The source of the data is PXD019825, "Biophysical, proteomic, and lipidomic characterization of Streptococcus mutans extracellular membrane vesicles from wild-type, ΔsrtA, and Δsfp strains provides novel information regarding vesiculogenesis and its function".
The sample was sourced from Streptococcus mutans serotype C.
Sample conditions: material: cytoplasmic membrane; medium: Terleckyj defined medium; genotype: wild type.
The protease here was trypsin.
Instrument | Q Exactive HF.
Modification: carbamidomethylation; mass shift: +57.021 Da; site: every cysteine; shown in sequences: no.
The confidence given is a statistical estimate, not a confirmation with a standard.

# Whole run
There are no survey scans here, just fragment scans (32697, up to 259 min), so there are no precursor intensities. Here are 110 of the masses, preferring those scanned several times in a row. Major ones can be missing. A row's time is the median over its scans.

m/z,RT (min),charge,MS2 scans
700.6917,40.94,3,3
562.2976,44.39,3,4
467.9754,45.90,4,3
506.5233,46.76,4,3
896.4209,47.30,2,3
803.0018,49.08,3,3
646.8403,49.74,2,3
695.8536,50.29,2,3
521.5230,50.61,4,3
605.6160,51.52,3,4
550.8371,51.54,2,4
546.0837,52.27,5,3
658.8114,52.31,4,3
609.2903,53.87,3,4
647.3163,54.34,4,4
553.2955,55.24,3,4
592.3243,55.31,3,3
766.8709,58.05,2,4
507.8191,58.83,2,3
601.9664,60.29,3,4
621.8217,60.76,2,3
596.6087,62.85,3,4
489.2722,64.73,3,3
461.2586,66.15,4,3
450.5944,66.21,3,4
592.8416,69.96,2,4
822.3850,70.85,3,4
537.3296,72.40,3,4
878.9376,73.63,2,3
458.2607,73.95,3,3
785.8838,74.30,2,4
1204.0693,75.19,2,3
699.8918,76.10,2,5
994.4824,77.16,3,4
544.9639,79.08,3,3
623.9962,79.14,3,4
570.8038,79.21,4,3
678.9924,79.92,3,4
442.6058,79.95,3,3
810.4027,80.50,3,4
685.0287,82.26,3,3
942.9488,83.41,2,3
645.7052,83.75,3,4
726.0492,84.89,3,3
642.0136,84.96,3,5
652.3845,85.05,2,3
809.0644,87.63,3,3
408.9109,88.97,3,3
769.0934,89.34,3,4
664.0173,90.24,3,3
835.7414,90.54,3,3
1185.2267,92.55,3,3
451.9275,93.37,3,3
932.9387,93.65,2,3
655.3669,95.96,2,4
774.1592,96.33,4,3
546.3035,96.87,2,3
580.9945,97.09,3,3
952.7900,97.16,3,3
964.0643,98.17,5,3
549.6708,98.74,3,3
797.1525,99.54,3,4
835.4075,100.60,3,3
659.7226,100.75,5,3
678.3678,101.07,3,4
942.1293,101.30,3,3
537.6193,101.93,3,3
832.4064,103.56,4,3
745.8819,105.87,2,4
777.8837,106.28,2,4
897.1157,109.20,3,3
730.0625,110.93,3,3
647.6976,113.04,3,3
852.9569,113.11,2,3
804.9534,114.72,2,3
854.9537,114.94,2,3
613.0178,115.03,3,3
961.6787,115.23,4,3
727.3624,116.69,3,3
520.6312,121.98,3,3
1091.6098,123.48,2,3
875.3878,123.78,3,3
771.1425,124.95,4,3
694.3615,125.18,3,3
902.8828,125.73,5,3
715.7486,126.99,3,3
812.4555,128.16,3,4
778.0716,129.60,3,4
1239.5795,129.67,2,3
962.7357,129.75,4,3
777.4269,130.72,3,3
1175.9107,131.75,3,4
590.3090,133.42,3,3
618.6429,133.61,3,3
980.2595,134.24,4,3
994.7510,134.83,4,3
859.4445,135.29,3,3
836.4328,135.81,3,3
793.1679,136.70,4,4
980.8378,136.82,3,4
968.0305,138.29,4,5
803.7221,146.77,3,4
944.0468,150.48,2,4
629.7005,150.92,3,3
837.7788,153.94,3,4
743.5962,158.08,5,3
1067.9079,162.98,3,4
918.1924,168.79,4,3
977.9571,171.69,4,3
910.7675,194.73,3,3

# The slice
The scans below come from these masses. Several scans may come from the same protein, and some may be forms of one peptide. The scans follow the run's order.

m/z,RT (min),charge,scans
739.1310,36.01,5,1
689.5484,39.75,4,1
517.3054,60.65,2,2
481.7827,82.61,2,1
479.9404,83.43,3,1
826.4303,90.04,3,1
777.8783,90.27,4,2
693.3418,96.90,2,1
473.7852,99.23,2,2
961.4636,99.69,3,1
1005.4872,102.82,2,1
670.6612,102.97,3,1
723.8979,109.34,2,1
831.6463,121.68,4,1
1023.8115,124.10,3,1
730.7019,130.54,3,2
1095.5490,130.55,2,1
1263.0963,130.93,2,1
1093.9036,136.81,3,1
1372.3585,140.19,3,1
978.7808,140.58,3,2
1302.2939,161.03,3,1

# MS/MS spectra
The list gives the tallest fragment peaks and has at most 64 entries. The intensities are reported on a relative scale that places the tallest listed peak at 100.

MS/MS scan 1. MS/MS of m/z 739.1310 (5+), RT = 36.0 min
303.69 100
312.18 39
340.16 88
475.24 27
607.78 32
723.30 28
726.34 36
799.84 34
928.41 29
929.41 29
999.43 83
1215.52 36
Peak assignments:
312.18: y(2)
340.16: internal PQN
475.24: y(3)
607.78: y(10) 2+
723.30: b(6)
726.34: y(5)
928.41: y(7)
929.41: y(7) iso1
999.43: y(8)
Interpretation: NIDHQDSKEVENGMPQNLDNQASQASDNHYHR
Reliability: low
From: Penicillin-binding protein PBP2A (pbp2a, A0AAX1K1Z5), if the peptide is right

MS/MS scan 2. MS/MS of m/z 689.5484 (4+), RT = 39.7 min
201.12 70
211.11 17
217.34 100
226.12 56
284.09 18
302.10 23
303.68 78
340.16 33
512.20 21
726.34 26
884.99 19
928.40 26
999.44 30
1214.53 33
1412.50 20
Peak assignments:
201.12: a(2)
211.11: b(2)-H2O
284.09: internal EN(deam)G-H2O
302.10: internal EN(deam)G
340.16: internal PQN
512.20: b(5)-H2O
726.34: y(5)
928.40: y(7)
999.44: y(8)
1214.53: y(10)
Interpretation: EVEN(deam)GMPQNLDNQASQASDNHYHR
Reliability: low
Other possibilities: EVENGMPQN(deam)LDNQASQASDNHYHR (very low); EVENGMPQNLDN(deam)QASQASDNHYHR (very low)
From: Penicillin-binding protein PBP2A (pbp2a, A0AAX1K1Z5), if the peptide is right

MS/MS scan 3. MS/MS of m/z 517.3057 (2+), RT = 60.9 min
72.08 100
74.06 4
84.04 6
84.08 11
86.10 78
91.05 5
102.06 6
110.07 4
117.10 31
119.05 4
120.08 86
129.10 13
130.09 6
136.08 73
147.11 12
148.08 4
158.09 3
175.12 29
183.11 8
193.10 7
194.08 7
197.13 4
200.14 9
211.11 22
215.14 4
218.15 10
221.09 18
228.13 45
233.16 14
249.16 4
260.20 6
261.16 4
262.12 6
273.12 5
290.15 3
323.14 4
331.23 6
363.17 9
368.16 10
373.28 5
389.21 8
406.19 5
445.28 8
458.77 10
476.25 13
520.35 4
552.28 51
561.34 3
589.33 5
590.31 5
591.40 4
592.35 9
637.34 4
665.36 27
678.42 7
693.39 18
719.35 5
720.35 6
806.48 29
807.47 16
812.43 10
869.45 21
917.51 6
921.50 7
Peak assignments:
72.08: Imm-V
74.06: Imm-T
84.04: Imm-Q-NH3
84.08: Imm-K-NH3
86.10: Imm-L/I
120.08: Imm-F
129.10: y(1)-H2O
130.09: y(1)-NH3
147.11: y(1)
197.13: internal LT-H2O
200.14: a(2)
211.11: b(2)-NH3
215.14: internal LT
218.15: y(2)
228.13: b(2)
262.12: internal FN
331.23: y(3)
363.17: internal TFN
445.28: y(4)
458.77: y(8)-H2O 2+
476.25: internal LTFN
561.34: a(5)
589.33: b(5)
592.35: y(5)
693.39: y(6)
806.48: y(7)
917.51: y(8)-NH3
Interpretation: VQLTFNIAK
Reliability: high
From: Sn-glycerol-3-phosphate ABC transporter ATP-binding protein UgpC (ugpC, A0AAX1K3J9)
Probable second peptide in the scan: YGFIYVDR (2+), giving y(1) 175.12, b(2) 221.09, y(2) 290.15, b(3) 368.16, y(3) 389.21, y(4) 552.28, y(5) 665.36, y(6) 812.43, y(7) 869.45

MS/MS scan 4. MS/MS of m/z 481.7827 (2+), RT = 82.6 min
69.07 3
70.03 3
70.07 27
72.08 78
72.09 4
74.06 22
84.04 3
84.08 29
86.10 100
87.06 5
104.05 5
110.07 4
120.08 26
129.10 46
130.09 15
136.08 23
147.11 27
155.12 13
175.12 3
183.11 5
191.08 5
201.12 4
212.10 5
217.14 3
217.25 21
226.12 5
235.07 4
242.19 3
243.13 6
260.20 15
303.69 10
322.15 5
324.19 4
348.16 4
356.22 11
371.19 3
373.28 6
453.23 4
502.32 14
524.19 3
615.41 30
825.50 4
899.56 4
Peak assignments:
84.04: Imm-E-H2O
84.08: Imm-K-NH3
86.10: Imm-L/I
104.05: Imm-M
129.10: y(1)-H2O
130.09: y(1)-NH3
147.11: y(1)
235.07: b(2)
242.19: y(2)-H2O
260.20: y(2)
348.16: b(3)
356.22: internal ILE
373.28: y(3)
502.32: y(4)
615.41: y(5)
Interpretation: M(ox)SILELLK
Reliability: high
From: Penicillin-binding protein PBP2A (pbp2a, A0AAX1K1Z5)

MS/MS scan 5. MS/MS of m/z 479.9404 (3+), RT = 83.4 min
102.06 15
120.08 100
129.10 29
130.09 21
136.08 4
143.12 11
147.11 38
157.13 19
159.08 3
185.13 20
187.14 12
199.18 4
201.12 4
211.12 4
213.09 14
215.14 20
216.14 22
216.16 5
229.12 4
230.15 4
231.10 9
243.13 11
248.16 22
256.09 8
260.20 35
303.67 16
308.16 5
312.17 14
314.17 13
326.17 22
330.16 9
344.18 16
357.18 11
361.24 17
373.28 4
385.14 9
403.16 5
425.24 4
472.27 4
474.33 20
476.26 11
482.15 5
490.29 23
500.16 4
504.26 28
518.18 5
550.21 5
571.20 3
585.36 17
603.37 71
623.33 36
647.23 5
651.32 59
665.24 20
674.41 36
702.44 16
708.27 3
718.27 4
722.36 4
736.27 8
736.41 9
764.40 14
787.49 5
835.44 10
Peak assignments:
102.06: Imm-E
120.08: Imm-F
129.10: y(1)-H2O
130.09: y(1)-NH3
147.11: y(1)
157.13: internal LA-CO
185.13: internal LA
187.14: internal LT-CO
211.12: b(2)-NH3
215.14: internal LT
230.15: y(2)-H2O
243.13: internal LE
248.16: y(2)
314.17: internal ALE
326.17: b(5) 2+
357.18: b(3)
361.24: y(3)
472.27: y(4)-H2O
476.26: a(4)
490.29: y(4)
504.26: b(4)
585.36: y(5)-H2O
603.37: y(5)
623.33: a(5)
651.32: b(5)
674.41: y(6)
736.41: a(6)
764.40: b(6)
787.49: y(7)
835.44: b(7)
Interpretation: AREFFLALELTK
Reliability: high
From: Penicillin-binding protein PBP2A (pbp2a, A0AAX1K1Z5)
Probable second peptide in the scan: FDGTEDAVETIIK (3+), giving y(2) 260.20, y(3) 373.28, y(4) 474.33, b(5) 550.21, b(6) 665.24, y(6) 702.44, b(7) 736.27

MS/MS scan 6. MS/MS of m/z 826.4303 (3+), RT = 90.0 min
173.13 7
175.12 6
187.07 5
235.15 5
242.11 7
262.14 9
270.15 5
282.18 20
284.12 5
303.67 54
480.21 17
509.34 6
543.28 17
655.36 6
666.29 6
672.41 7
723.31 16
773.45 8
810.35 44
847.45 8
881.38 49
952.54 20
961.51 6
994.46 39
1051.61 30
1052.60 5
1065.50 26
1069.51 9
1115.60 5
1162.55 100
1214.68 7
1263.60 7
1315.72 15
Peak assignments:
242.11: b(3)
262.14: y(2)
270.15: internal TPA
282.18: internal PLA
480.21: y(4)
543.28: b(6)
666.29: y(5)
723.31: y(6)
810.35: y(7)
881.38: y(8)
952.54: b(10)
994.46: y(9)
1051.61: b(11)
1065.50: y(10)
1162.55: y(11)
1214.68: b(12)
1263.60: y(12)
1315.72: b(13)
Interpretation: SPGSTIKPLAVYTPAIASGWSMDK
Reliability: high
From: Penicillin-binding protein PBP2A (pbp2a, A0AAX1K1Z5)

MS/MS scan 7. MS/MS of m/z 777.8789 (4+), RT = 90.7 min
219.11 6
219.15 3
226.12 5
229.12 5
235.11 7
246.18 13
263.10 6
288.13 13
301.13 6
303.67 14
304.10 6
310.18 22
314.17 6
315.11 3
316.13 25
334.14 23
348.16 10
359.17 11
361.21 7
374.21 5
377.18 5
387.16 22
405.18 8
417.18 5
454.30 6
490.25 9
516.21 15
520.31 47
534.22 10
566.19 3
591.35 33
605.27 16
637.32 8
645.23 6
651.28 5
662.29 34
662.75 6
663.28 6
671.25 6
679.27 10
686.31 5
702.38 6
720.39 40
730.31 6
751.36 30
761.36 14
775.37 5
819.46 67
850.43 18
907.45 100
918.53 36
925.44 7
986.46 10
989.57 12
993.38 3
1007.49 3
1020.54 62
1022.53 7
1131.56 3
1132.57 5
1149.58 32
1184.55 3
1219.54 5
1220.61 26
Peak assignments:
235.11: b(4)-H2O 2+
301.13: b(2)
605.27: y(6)
662.29: y(7)
730.31: b(6)
761.36: y(8)
1007.49: y(10)
1219.54: b(10)
Interpretation: HYSVENFNLDIHDKEFIVFVGPSGCGK
Reliability: fairly high
From: Sn-glycerol-3-phosphate ABC transporter ATP-binding protein UgpC (ugpC, A0AAX1K3J9)
Probable second peptide in the scan: EGFAELGVNFEDVK (2+), giving y(2) 246.18, b(3) 334.14, y(3) 361.21, b(4) 405.18, y(4) 490.25, b(5) 534.22, y(5) 637.32, y(6) 751.36, y(7) 850.43, y(8) 907.45, y(9) 1020.54, y(10) 1149.58, y(11) 1220.61

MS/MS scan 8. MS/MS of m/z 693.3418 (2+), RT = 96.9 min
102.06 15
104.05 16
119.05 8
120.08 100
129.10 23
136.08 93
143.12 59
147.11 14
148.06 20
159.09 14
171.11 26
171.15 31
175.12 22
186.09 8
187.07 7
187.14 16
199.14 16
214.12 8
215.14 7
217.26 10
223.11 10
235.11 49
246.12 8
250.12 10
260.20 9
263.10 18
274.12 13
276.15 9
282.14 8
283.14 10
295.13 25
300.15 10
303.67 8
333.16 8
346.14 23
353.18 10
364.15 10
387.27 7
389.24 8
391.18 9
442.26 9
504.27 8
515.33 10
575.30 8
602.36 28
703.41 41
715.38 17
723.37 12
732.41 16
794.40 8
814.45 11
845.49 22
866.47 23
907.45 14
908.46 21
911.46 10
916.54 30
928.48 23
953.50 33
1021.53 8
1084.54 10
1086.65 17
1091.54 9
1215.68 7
Peak assignments:
102.06: Imm-E
120.08: Imm-F
136.08: Imm-Y
148.06: y(1)
159.09: Imm-W
295.13: y(2)
715.38: b(6)
814.45: b(7)
911.46: b(8)-NH3
928.48: b(8)
1091.54: b(9)
Interpretation: KVWDSVVNYFE
Reliability: high
From: Penicillin-binding protein PBP2A (pbp2a, A0AAX1K1Z5)

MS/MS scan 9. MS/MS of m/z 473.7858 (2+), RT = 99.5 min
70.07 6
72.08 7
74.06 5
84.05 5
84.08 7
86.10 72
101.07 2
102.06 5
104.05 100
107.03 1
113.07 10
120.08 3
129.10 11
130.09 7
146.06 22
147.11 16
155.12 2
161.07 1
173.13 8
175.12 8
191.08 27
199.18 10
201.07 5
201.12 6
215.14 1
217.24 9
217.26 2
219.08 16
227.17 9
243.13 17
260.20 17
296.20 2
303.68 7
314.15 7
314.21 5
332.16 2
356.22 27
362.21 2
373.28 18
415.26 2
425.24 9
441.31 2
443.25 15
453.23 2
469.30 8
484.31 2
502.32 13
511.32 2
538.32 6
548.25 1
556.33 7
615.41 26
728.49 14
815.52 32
Compared with scan 4, the neutral mass is about 15.99 Da lighter. The peaks in common include that scan's y(1), y(2), y(3), y(4) and y(5). Moved by the same mass: that scan's b(2) to 219.08, b(3) to 332.16.
Peak assignments:
84.05: Imm-E-H2O
84.08: Imm-K-NH3
86.10: Imm-L/I
102.06: Imm-E
104.05: Imm-M
129.10: y(1)-H2O
130.09: y(1)-NH3
147.11: y(1)
173.13: internal SI-CO
191.08: a(2)
199.18: internal IL-CO
201.07: b(2)-H2O
201.12: internal SI
215.14: internal LE-CO
219.08: b(2)
227.17: internal IL
243.13: internal LE
260.20: y(2)
296.20: internal SIL-H2O
314.15: b(3)-H2O
314.21: internal SIL
332.16: b(3)
356.22: internal ILE
373.28: y(3)
443.25: internal SILE
469.30: internal ILEL
484.31: y(4)-H2O
502.32: y(4)
615.41: y(5)
728.49: y(6)
815.52: y(7)
Interpretation: MSILELLK
Reliability: high
From: Penicillin-binding protein PBP2A (pbp2a, A0AAX1K1Z5)

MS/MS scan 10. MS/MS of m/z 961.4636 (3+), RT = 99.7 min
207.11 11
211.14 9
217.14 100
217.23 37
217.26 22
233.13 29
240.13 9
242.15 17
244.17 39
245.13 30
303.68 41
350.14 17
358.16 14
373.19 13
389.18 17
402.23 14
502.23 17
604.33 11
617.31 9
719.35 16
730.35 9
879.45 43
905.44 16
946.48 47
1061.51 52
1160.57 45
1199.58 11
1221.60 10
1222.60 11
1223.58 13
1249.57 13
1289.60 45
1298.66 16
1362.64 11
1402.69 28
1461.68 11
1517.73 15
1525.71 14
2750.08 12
Peak assignments:
217.14: a(2)
242.15: internal IAG
244.17: y(2)
245.13: b(2)
358.16: internal LED
373.19: b(4)
402.23: y(4)
730.35: b(7)
905.44: y(16) 2+
1249.57: y(11)
1298.66: y(12)-CH4SO
1362.64: y(12)
1525.71: y(13)
Interpretation: MIAGLEDITEGNLYIDDKLM(ox)NDASPK
Reliability: fairly high
From: Sn-glycerol-3-phosphate ABC transporter ATP-binding protein UgpC (ugpC, A0AAX1K3J9)

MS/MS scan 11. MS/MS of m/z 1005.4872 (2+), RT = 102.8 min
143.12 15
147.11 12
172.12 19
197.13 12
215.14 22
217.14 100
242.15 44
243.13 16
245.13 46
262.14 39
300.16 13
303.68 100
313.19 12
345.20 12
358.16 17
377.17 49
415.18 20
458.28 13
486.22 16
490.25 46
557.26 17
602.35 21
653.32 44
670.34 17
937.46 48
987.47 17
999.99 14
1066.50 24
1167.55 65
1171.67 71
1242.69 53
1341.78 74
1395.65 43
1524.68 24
Relative to scan 10, this peptide measures about 872.41 Da lighter. Shared peaks include scan 10's b(2). Shifted by that mass: that scan's y(11) to 377.17 (y(3) here), y(13) to 653.32 (y(5) here).
Peak assignments:
147.11: y(1)
197.13: internal IT-H2O
215.14: internal IT
217.14: a(2)
242.15: internal IAG
243.13: internal LE
245.13: b(2)
262.14: y(2)
300.16: internal GLE
358.16: internal LED
377.17: y(3)
415.18: internal GLED
490.25: y(4)
653.32: y(5)
937.46: y(8)
1066.50: y(9)
1167.55: y(10)
1395.65: y(12)
Interpretation: MIAGLEDITEGNLYIDDK
Reliability: high
From: Sn-glycerol-3-phosphate ABC transporter ATP-binding protein UgpC (ugpC, A0AAX1K3J9)

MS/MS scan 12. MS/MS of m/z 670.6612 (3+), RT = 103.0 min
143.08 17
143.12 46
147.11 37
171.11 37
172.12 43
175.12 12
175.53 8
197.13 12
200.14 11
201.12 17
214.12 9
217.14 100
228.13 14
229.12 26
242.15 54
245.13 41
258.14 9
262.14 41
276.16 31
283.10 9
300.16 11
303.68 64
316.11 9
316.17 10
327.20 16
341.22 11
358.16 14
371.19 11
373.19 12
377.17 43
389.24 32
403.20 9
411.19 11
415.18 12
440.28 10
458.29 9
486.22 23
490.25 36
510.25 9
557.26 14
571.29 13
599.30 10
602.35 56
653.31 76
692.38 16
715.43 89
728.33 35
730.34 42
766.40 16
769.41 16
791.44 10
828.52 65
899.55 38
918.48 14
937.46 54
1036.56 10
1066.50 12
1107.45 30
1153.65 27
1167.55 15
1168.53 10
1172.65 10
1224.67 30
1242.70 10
The same neutral mass as scan 11, at another charge and at about the same time. Shared peaks include that scan's y(1), y(2), y(3), y(4), y(5), y(8), y(9) and y(10).
Peak assignments:
147.11: y(1)
217.14: a(2)
242.15: internal IAG
245.13: b(2)
262.14: y(2)
300.16: internal GLE
316.17: b(3)
358.16: internal LED
371.19: internal AGLE
373.19: b(4)
377.17: y(3)
415.18: internal GLED
490.25: y(4)
653.31: y(5)
730.34: b(7)
766.40: y(6)
937.46: y(8)
1066.50: y(9)
1167.55: y(10)
Interpretation: MIAGLEDITEGNLYIDDK
Reliability: high
From: Sn-glycerol-3-phosphate ABC transporter ATP-binding protein UgpC (ugpC, A0AAX1K3J9)

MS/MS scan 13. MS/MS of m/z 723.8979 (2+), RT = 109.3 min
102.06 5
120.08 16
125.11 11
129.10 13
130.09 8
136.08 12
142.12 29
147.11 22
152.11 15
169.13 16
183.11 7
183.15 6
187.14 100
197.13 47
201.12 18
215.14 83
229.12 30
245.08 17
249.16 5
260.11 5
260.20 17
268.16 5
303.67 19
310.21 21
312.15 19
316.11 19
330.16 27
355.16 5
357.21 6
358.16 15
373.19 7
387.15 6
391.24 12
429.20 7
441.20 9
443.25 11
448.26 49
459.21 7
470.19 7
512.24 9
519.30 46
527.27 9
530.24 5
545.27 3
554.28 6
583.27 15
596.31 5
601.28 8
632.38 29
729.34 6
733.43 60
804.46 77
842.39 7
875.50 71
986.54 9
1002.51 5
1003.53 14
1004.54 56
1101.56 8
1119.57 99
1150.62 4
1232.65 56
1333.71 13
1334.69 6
Peak assignments:
102.06: Imm-E
129.10: y(1)-H2O
130.09: y(1)-NH3
147.11: y(1)
187.14: a(2)
197.13: b(2)-H2O
201.12: internal LD-CO
215.14: b(2)
229.12: internal LD
245.08: internal DE
260.11: internal AGM
260.20: y(2)
310.21: b(3)-H2O
312.15: internal TLD-H2O
316.11: internal DEA
330.16: internal TLD
357.21: internal AATL
358.16: internal LDE
373.19: internal LAGM
387.15: internal DEAA
391.24: y(3)
429.20: internal LDEA
443.25: b(4)
448.26: y(4)
459.21: internal TLDE
519.30: y(5)
554.28: b(5)-H2O
632.38: y(6)
733.43: y(7)
804.46: y(8)
875.50: y(9)
1004.54: y(10)
1101.56: y(11)-H2O
1119.57: y(11)
1232.65: y(12)
1333.71: y(13)
Interpretation: LTLDEAATLAGMLK
Reliability: high
From: Penicillin-binding protein PBP2A (pbp2a, A0AAX1K1Z5)

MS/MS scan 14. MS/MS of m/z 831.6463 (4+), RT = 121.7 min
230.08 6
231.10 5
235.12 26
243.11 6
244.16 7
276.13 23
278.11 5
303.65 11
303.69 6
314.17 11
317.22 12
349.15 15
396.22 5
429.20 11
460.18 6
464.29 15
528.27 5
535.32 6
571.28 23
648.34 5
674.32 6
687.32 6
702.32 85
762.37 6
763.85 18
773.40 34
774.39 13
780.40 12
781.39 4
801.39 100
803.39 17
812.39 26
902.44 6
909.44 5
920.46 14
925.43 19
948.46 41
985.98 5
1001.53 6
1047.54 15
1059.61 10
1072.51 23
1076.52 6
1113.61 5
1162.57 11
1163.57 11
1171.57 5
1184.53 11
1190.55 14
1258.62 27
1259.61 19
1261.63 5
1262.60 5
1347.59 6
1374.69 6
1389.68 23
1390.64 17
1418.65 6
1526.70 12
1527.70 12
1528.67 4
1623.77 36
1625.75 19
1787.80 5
Peak assignments:
235.12: internal PH
243.11: internal QN
276.13: internal FQ
278.11: internal NY
317.22: y(3)
349.15: internal NYA
464.29: y(4)
535.32: y(5)
571.28: b(5)
674.32: a(6)
702.32: b(6)
763.85: y(13) 2+
773.40: a(7)
780.40: y(7)
801.39: b(7)
803.39: y(14)-H2O 2+
812.39: y(14) 2+
909.44: y(8)
920.46: a(8)
948.46: b(8)
985.98: y(17) 2+
1072.51: y(9)
1076.52: b(9)
1171.57: y(10)
1190.55: b(10)
1258.62: y(11)
1526.70: y(13)
1527.70: y(13) iso1
1623.77: y(14)
Interpretation: DRDIAMVFQNYALYPHMSVYENMAFGLK
Reliability: high
From: Sn-glycerol-3-phosphate ABC transporter ATP-binding protein UgpC (ugpC, A0AAX1K3J9)
Probable second peptide in the scan: DVVDVFEATTAYMQYNQTGTNK (3+), giving b(3) 314.17, b(4) 429.20, y(7) 762.37, y(8) 925.43, y(10) 1184.53, y(11) 1347.59

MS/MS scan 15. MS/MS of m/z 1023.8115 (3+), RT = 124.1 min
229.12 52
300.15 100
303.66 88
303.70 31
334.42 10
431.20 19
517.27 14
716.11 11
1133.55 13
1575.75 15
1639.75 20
Peak assignments:
229.12: b(2)
300.15: b(3)
431.20: b(4)
1639.75: y(14)
Interpretation: DIAMVFQN(deam)YALYPHM(ox)SVYENMAFGLK
Reliability: very low
Other possibilities: DIAMVFQNYALYPHMSVYENM(ox)AFGLK picked at isotope +1 (very low); DIAMVFQNYALYPHM(ox)SVYENMAFGLK picked at isotope +1 (very low); DIAMVFQ(deam)NYALYPHM(ox)SVYENMAFGLK (very low)
From: Sn-glycerol-3-phosphate ABC transporter ATP-binding protein UgpC (ugpC, A0AAX1K3J9), if the peptide is right

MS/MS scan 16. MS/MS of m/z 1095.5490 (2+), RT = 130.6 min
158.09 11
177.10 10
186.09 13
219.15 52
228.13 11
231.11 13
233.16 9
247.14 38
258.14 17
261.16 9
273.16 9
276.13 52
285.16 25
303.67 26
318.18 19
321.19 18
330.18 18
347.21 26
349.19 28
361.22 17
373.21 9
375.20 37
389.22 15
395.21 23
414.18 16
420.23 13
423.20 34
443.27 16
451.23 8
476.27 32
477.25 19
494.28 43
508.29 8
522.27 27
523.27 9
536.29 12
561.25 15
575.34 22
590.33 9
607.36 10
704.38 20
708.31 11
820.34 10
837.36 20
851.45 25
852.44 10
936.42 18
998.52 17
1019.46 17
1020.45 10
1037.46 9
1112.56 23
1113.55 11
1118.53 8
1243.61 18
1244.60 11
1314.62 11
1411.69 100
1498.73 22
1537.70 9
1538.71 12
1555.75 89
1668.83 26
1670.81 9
Peak assignments:
219.15: a(2)
228.13: internal VAG
233.16: internal FI-CO
247.14: b(2)
258.14: y(2)-H2O
261.16: internal FI
318.18: b(3)
347.21: a(4)
375.20: b(4)
389.22: internal AGFI
414.18: internal PAMN
476.27: y(4)
494.28: a(5)
522.27: b(5)
561.25: internal PAMNF
575.34: y(5)
704.38: y(6)
708.31: internal PAMNFF
851.45: y(7)
998.52: y(8)
1112.56: y(9)
1243.61: y(10)
1411.69: y(12)
1498.73: y(13)
1538.71: y(14)-NH3
1555.75: y(14)
1668.83: y(15)
Interpretation: FVAGFIGSPAMNFFEVTVEK
Reliability: high
From: Sn-glycerol-3-phosphate ABC transporter ATP-binding protein UgpC (ugpC, A0AAX1K3J9)

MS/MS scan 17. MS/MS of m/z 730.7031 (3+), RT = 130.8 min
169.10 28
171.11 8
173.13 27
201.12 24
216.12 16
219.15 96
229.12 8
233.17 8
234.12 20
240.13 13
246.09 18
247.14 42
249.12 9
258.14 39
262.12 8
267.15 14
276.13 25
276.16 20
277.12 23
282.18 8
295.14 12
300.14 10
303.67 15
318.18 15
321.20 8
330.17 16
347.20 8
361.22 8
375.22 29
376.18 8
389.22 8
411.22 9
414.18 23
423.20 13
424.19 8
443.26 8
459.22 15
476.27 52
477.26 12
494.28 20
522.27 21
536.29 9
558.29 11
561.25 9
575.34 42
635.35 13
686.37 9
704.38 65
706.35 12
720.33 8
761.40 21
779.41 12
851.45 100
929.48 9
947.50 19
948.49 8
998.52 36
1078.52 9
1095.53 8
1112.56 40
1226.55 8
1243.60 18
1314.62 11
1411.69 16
Same neutral mass as scan 16, in a different charge state and at about the same time. Recurring here: scan 16's y(4), y(5), y(6), y(7), y(8), y(9), y(10) and y(12).
Peak assignments:
169.10: internal PA
171.11: internal VA
173.13: internal VT-CO
201.12: internal VT
219.15: a(2)
229.12: internal EV
234.12: internal NF-CO
246.09: internal MN
247.14: b(2)
258.14: y(2)-H2O
262.12: internal NF
267.15: internal FF-CO
276.13: internal AGF
276.16: y(2)
295.14: internal FF
300.14: internal PAM
318.18: b(3)
375.22: y(3)
389.22: internal AGFI
414.18: internal PAMN
424.19: internal FFE
476.27: y(4)
494.28: a(5)
522.27: b(5)
561.25: internal PAMNF
575.34: y(5)
635.35: b(6)
686.37: y(6)-H2O
704.38: y(6)
706.35: y(12) 2+
761.40: b(8)-H2O
779.41: b(8)
851.45: y(7)
929.48: b(10)-H2O
947.50: b(10)
998.52: y(8)
1095.53: y(9)-NH3
1112.56: y(9)
1243.60: y(10)
1411.69: y(12)
Interpretation: FVAGFIGSPAMNFFEVTVEK
Reliability: high
From: Sn-glycerol-3-phosphate ABC transporter ATP-binding protein UgpC (ugpC, A0AAX1K3J9)

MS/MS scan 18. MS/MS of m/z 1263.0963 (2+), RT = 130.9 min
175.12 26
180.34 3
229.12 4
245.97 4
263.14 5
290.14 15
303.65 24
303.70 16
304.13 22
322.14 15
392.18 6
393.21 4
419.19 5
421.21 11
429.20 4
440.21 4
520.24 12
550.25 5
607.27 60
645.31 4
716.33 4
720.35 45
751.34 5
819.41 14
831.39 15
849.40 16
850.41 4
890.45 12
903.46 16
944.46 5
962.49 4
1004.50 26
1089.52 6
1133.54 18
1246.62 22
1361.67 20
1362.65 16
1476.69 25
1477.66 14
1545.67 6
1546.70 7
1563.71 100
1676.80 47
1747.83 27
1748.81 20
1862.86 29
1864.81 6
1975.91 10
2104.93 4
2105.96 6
Peak assignments:
175.12: y(1)
229.12: internal VE
263.14: internal YV
290.14: y(2)
304.13: b(3)-H2O
322.14: b(3)
392.18: internal YVE
393.21: a(4)
419.19: y(3)
421.21: b(4)
429.20: internal ELDA
520.24: y(4)
550.25: b(5)
607.27: y(5)
645.31: b(6)-H2O
720.35: y(6)
819.41: y(7)
831.39: b(8)-H2O
849.40: b(8)
890.45: y(8)
944.46: b(9)-H2O
962.49: b(9)
1004.50: y(9)
1133.54: y(10)
1246.62: y(11)
1361.67: y(12)
1476.69: y(13)
1545.67: y(14)-H2O
1546.70: y(14)-NH3
1563.71: y(14)
1676.80: y(15)
1747.83: y(16)
1862.86: y(17)
1975.91: y(18)
Interpretation: GTYVELDAISDDLENAVISTEDR
Reliability: high
From: Penicillin-binding protein PBP2A (pbp2a, A0AAX1K1Z5)

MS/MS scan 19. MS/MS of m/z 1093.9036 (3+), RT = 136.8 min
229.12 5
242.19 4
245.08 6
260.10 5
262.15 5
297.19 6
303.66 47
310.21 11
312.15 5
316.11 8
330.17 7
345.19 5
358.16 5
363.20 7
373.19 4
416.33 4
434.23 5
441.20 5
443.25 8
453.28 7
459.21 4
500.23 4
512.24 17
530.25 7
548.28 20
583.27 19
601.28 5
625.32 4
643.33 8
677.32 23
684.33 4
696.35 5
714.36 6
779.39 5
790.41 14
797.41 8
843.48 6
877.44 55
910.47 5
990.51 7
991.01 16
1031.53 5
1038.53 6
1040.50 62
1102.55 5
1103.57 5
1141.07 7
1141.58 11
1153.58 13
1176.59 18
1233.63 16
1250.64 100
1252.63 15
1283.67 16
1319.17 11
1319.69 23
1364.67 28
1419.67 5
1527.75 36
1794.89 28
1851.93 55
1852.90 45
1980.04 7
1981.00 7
Peak assignments:
229.12: internal LD
242.19: internal LK
245.08: internal DE
262.15: y(2)
310.21: b(3)-H2O
312.15: internal TLD-H2O
316.11: internal DEA
330.17: internal TLD
345.19: y(3)-H2O
358.16: internal LDE
363.20: y(3)
373.19: internal LAGM
434.23: y(4)
443.25: b(4)
459.21: internal TLDE
512.24: y(9)-NH3 2+
548.28: y(5)
625.32: b(6)-H2O
643.33: b(6)
677.32: y(6)
696.35: b(7)-H2O
714.36: b(7)
790.41: y(7)
797.41: b(8)-H2O
877.44: y(8)
910.47: b(9)-H2O
990.51: y(18) 2+
991.01: y(18) 2+ iso1
1038.53: b(11)-H2O
1040.50: y(9)
1103.57: y(20)-H2O 2+
1141.07: y(21) 2+
1141.58: y(21) 2+ iso1
1153.58: y(10)
1176.59: y(22) 2+
1233.63: y(11)-NH3
1250.64: y(11)
1283.67: y(24) 2+
1319.17: y(25) 2+
1364.67: y(12)
1527.75: y(13)
1794.89: y(16)
1851.93: y(17)
1980.04: y(18)
Interpretation: LTLDEAATLAGMLKGPGIYNPLYSIENATSR
Reliability: high
From: Penicillin-binding protein PBP2A (pbp2a, A0AAX1K1Z5)

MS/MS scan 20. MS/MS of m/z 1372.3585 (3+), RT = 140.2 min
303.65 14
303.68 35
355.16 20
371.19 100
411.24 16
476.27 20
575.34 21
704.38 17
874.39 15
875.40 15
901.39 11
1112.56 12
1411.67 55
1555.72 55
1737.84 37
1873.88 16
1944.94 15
Relative to scan 17, this peptide measures about 1924.97 Da heavier. Recurring here: that scan's y(4), y(5), y(6), y(9) and y(12).
Peak assignments:
355.16: internal PQE
371.19: b(3)
476.27: y(4)
575.34: y(5)
704.38: y(6)
1112.56: y(9)
1411.67: y(12)
1555.72: y(14)
Interpretation: IEQIGTPQELYNEPANKFVAGFIGSPAMNFFEVTVEK
Reliability: low
From: Sn-glycerol-3-phosphate ABC transporter ATP-binding protein UgpC (ugpC, A0AAX1K3J9), if the peptide is right

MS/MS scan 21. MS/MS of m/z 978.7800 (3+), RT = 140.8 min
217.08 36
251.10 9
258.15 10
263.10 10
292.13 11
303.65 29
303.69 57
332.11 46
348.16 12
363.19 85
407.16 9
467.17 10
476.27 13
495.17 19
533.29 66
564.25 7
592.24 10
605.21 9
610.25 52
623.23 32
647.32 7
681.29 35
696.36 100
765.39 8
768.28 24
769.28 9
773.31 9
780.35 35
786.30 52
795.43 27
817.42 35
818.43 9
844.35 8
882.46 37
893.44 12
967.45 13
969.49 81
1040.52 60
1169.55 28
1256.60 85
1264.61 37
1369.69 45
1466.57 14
Peak assignments:
217.08: b(2)
251.10: internal SY
258.15: y(2)-H2O
263.10: internal FD
292.13: internal YQ
332.11: b(3)
348.16: internal YPS
363.19: y(3)
407.16: internal DYQ
476.27: y(4)
495.17: b(4)
533.29: y(5)
605.21: b(5)-H2O
610.25: internal PSYFD
623.23: b(5)
681.29: internal PSYFDA
696.36: y(6)
768.28: b(6)-H2O
769.28: b(6)-NH3
786.30: b(6)
795.43: y(7)
882.46: y(8)
969.49: y(9)
1040.52: y(10)
1169.55: y(11)
1256.60: y(12)
1369.69: y(13)
1466.57: b(12)
Interpretation: TDDYQYPSYFDAVISEASSVYGISEK
Reliability: high
From: Penicillin-binding protein PBP2A (pbp2a, A0AAX1K1Z5)

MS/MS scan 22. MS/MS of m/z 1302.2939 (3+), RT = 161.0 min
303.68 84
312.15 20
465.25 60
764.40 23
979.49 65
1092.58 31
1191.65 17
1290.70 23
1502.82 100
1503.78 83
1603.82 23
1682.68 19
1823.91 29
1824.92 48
Peak assignments:
312.15: internal PDV
465.25: y(4)
764.40: y(6)
979.49: y(8)
1092.58: y(9)
1191.65: y(10)
1290.70: y(11)
1502.82: y(13)
1603.82: y(14)
1682.68: b(16)
1823.91: y(16)
1824.92: y(16) iso1
Interpretation: TGTTETNFDSNLASDQWVIGYTPDVVISQWLGFNK picked at isotope +1
Reliability: medium
Other possibilities: TGTTETN(deam)FDSNLASDQWVIGYTPDVVISQWLGFNK (very low); TGTTETNFDSN(deam)LASDQWVIGYTPDVVISQWLGFNK (very low)
The extra dalton could be deamidation or an isotope peak.
From: Penicillin-binding protein PBP2A (pbp2a, A0AAX1K1Z5)

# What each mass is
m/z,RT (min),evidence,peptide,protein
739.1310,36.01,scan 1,NIDHQDSKEVENGMPQNLDNQASQASDNHYHR (uncertain),"pbp2a, if the peptide is right"
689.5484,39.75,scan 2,EVEN(deam)GMPQNLDNQASQASDNHYHR (only a guess),"pbp2a, if the peptide is right"
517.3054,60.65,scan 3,VQLTFNIAK,ugpC
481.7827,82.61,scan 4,M(ox)SILELLK,pbp2a
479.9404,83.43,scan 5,AREFFLALELTK,pbp2a
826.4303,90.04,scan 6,SPGSTIKPLAVYTPAIASGWSMDK,pbp2a
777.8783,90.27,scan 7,HYSVENFNLDIHDKEFIVFVGPSGCGK,ugpC
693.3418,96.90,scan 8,KVWDSVVNYFE,pbp2a
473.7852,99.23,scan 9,MSILELLK,pbp2a
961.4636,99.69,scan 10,MIAGLEDITEGNLYIDDKLM(ox)NDASPK,ugpC
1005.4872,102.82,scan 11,MIAGLEDITEGNLYIDDK,ugpC
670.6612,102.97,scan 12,MIAGLEDITEGNLYIDDK,ugpC
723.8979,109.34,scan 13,LTLDEAATLAGMLK,pbp2a
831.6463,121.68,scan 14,DRDIAMVFQNYALYPHMSVYENMAFGLK,ugpC
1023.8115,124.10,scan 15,DIAMVFQN(deam)YALYPHM(ox)SVYENMAFGLK (only a guess),"ugpC, if the peptide is right"
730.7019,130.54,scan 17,FVAGFIGSPAMNFFEVTVEK,ugpC
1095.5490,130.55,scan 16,FVAGFIGSPAMNFFEVTVEK,ugpC
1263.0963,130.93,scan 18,GTYVELDAISDDLENAVISTEDR,pbp2a
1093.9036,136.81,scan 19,LTLDEAATLAGMLKGPGIYNPLYSIENATSR,pbp2a
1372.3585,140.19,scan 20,IEQIGTPQELYNEPANKFVAGFIGSPAMNFFEVTVEK (uncertain),"ugpC, if the peptide is right"
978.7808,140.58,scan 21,TDDYQYPSYFDAVISEASSVYGISEK,pbp2a
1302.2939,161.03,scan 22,TGTTETNFDSNLASDQWVIGYTPDVVISQWLGFNK picked at isotope +1 (uncertain),pbp2a

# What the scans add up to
- Scans 3, 7, 10, 11, 12, 14, 16 and 17: 6 peptides of Sn-glycerol-3-phosphate ABC transporter ATP-binding protein UgpC (ugpC, A0AAX1K3J9). These scans cover residues 18-44, 50-103, 241-260 and 356-364 of its 377 residues. Scans 15 and 20 may belong here too.
- Scans 4, 5, 6, 8, 9, 13, 18, 19, 21 and 22: 9 peptides of Penicillin-binding protein PBP2A (pbp2a, A0AAX1K1Z5). These scans cover residues 1-8, 138-160, 209-220, 259-289, 328-353, 435-458, 618-652 and 748-758 of its 758 residues. Scans 1 and 2 may belong here too.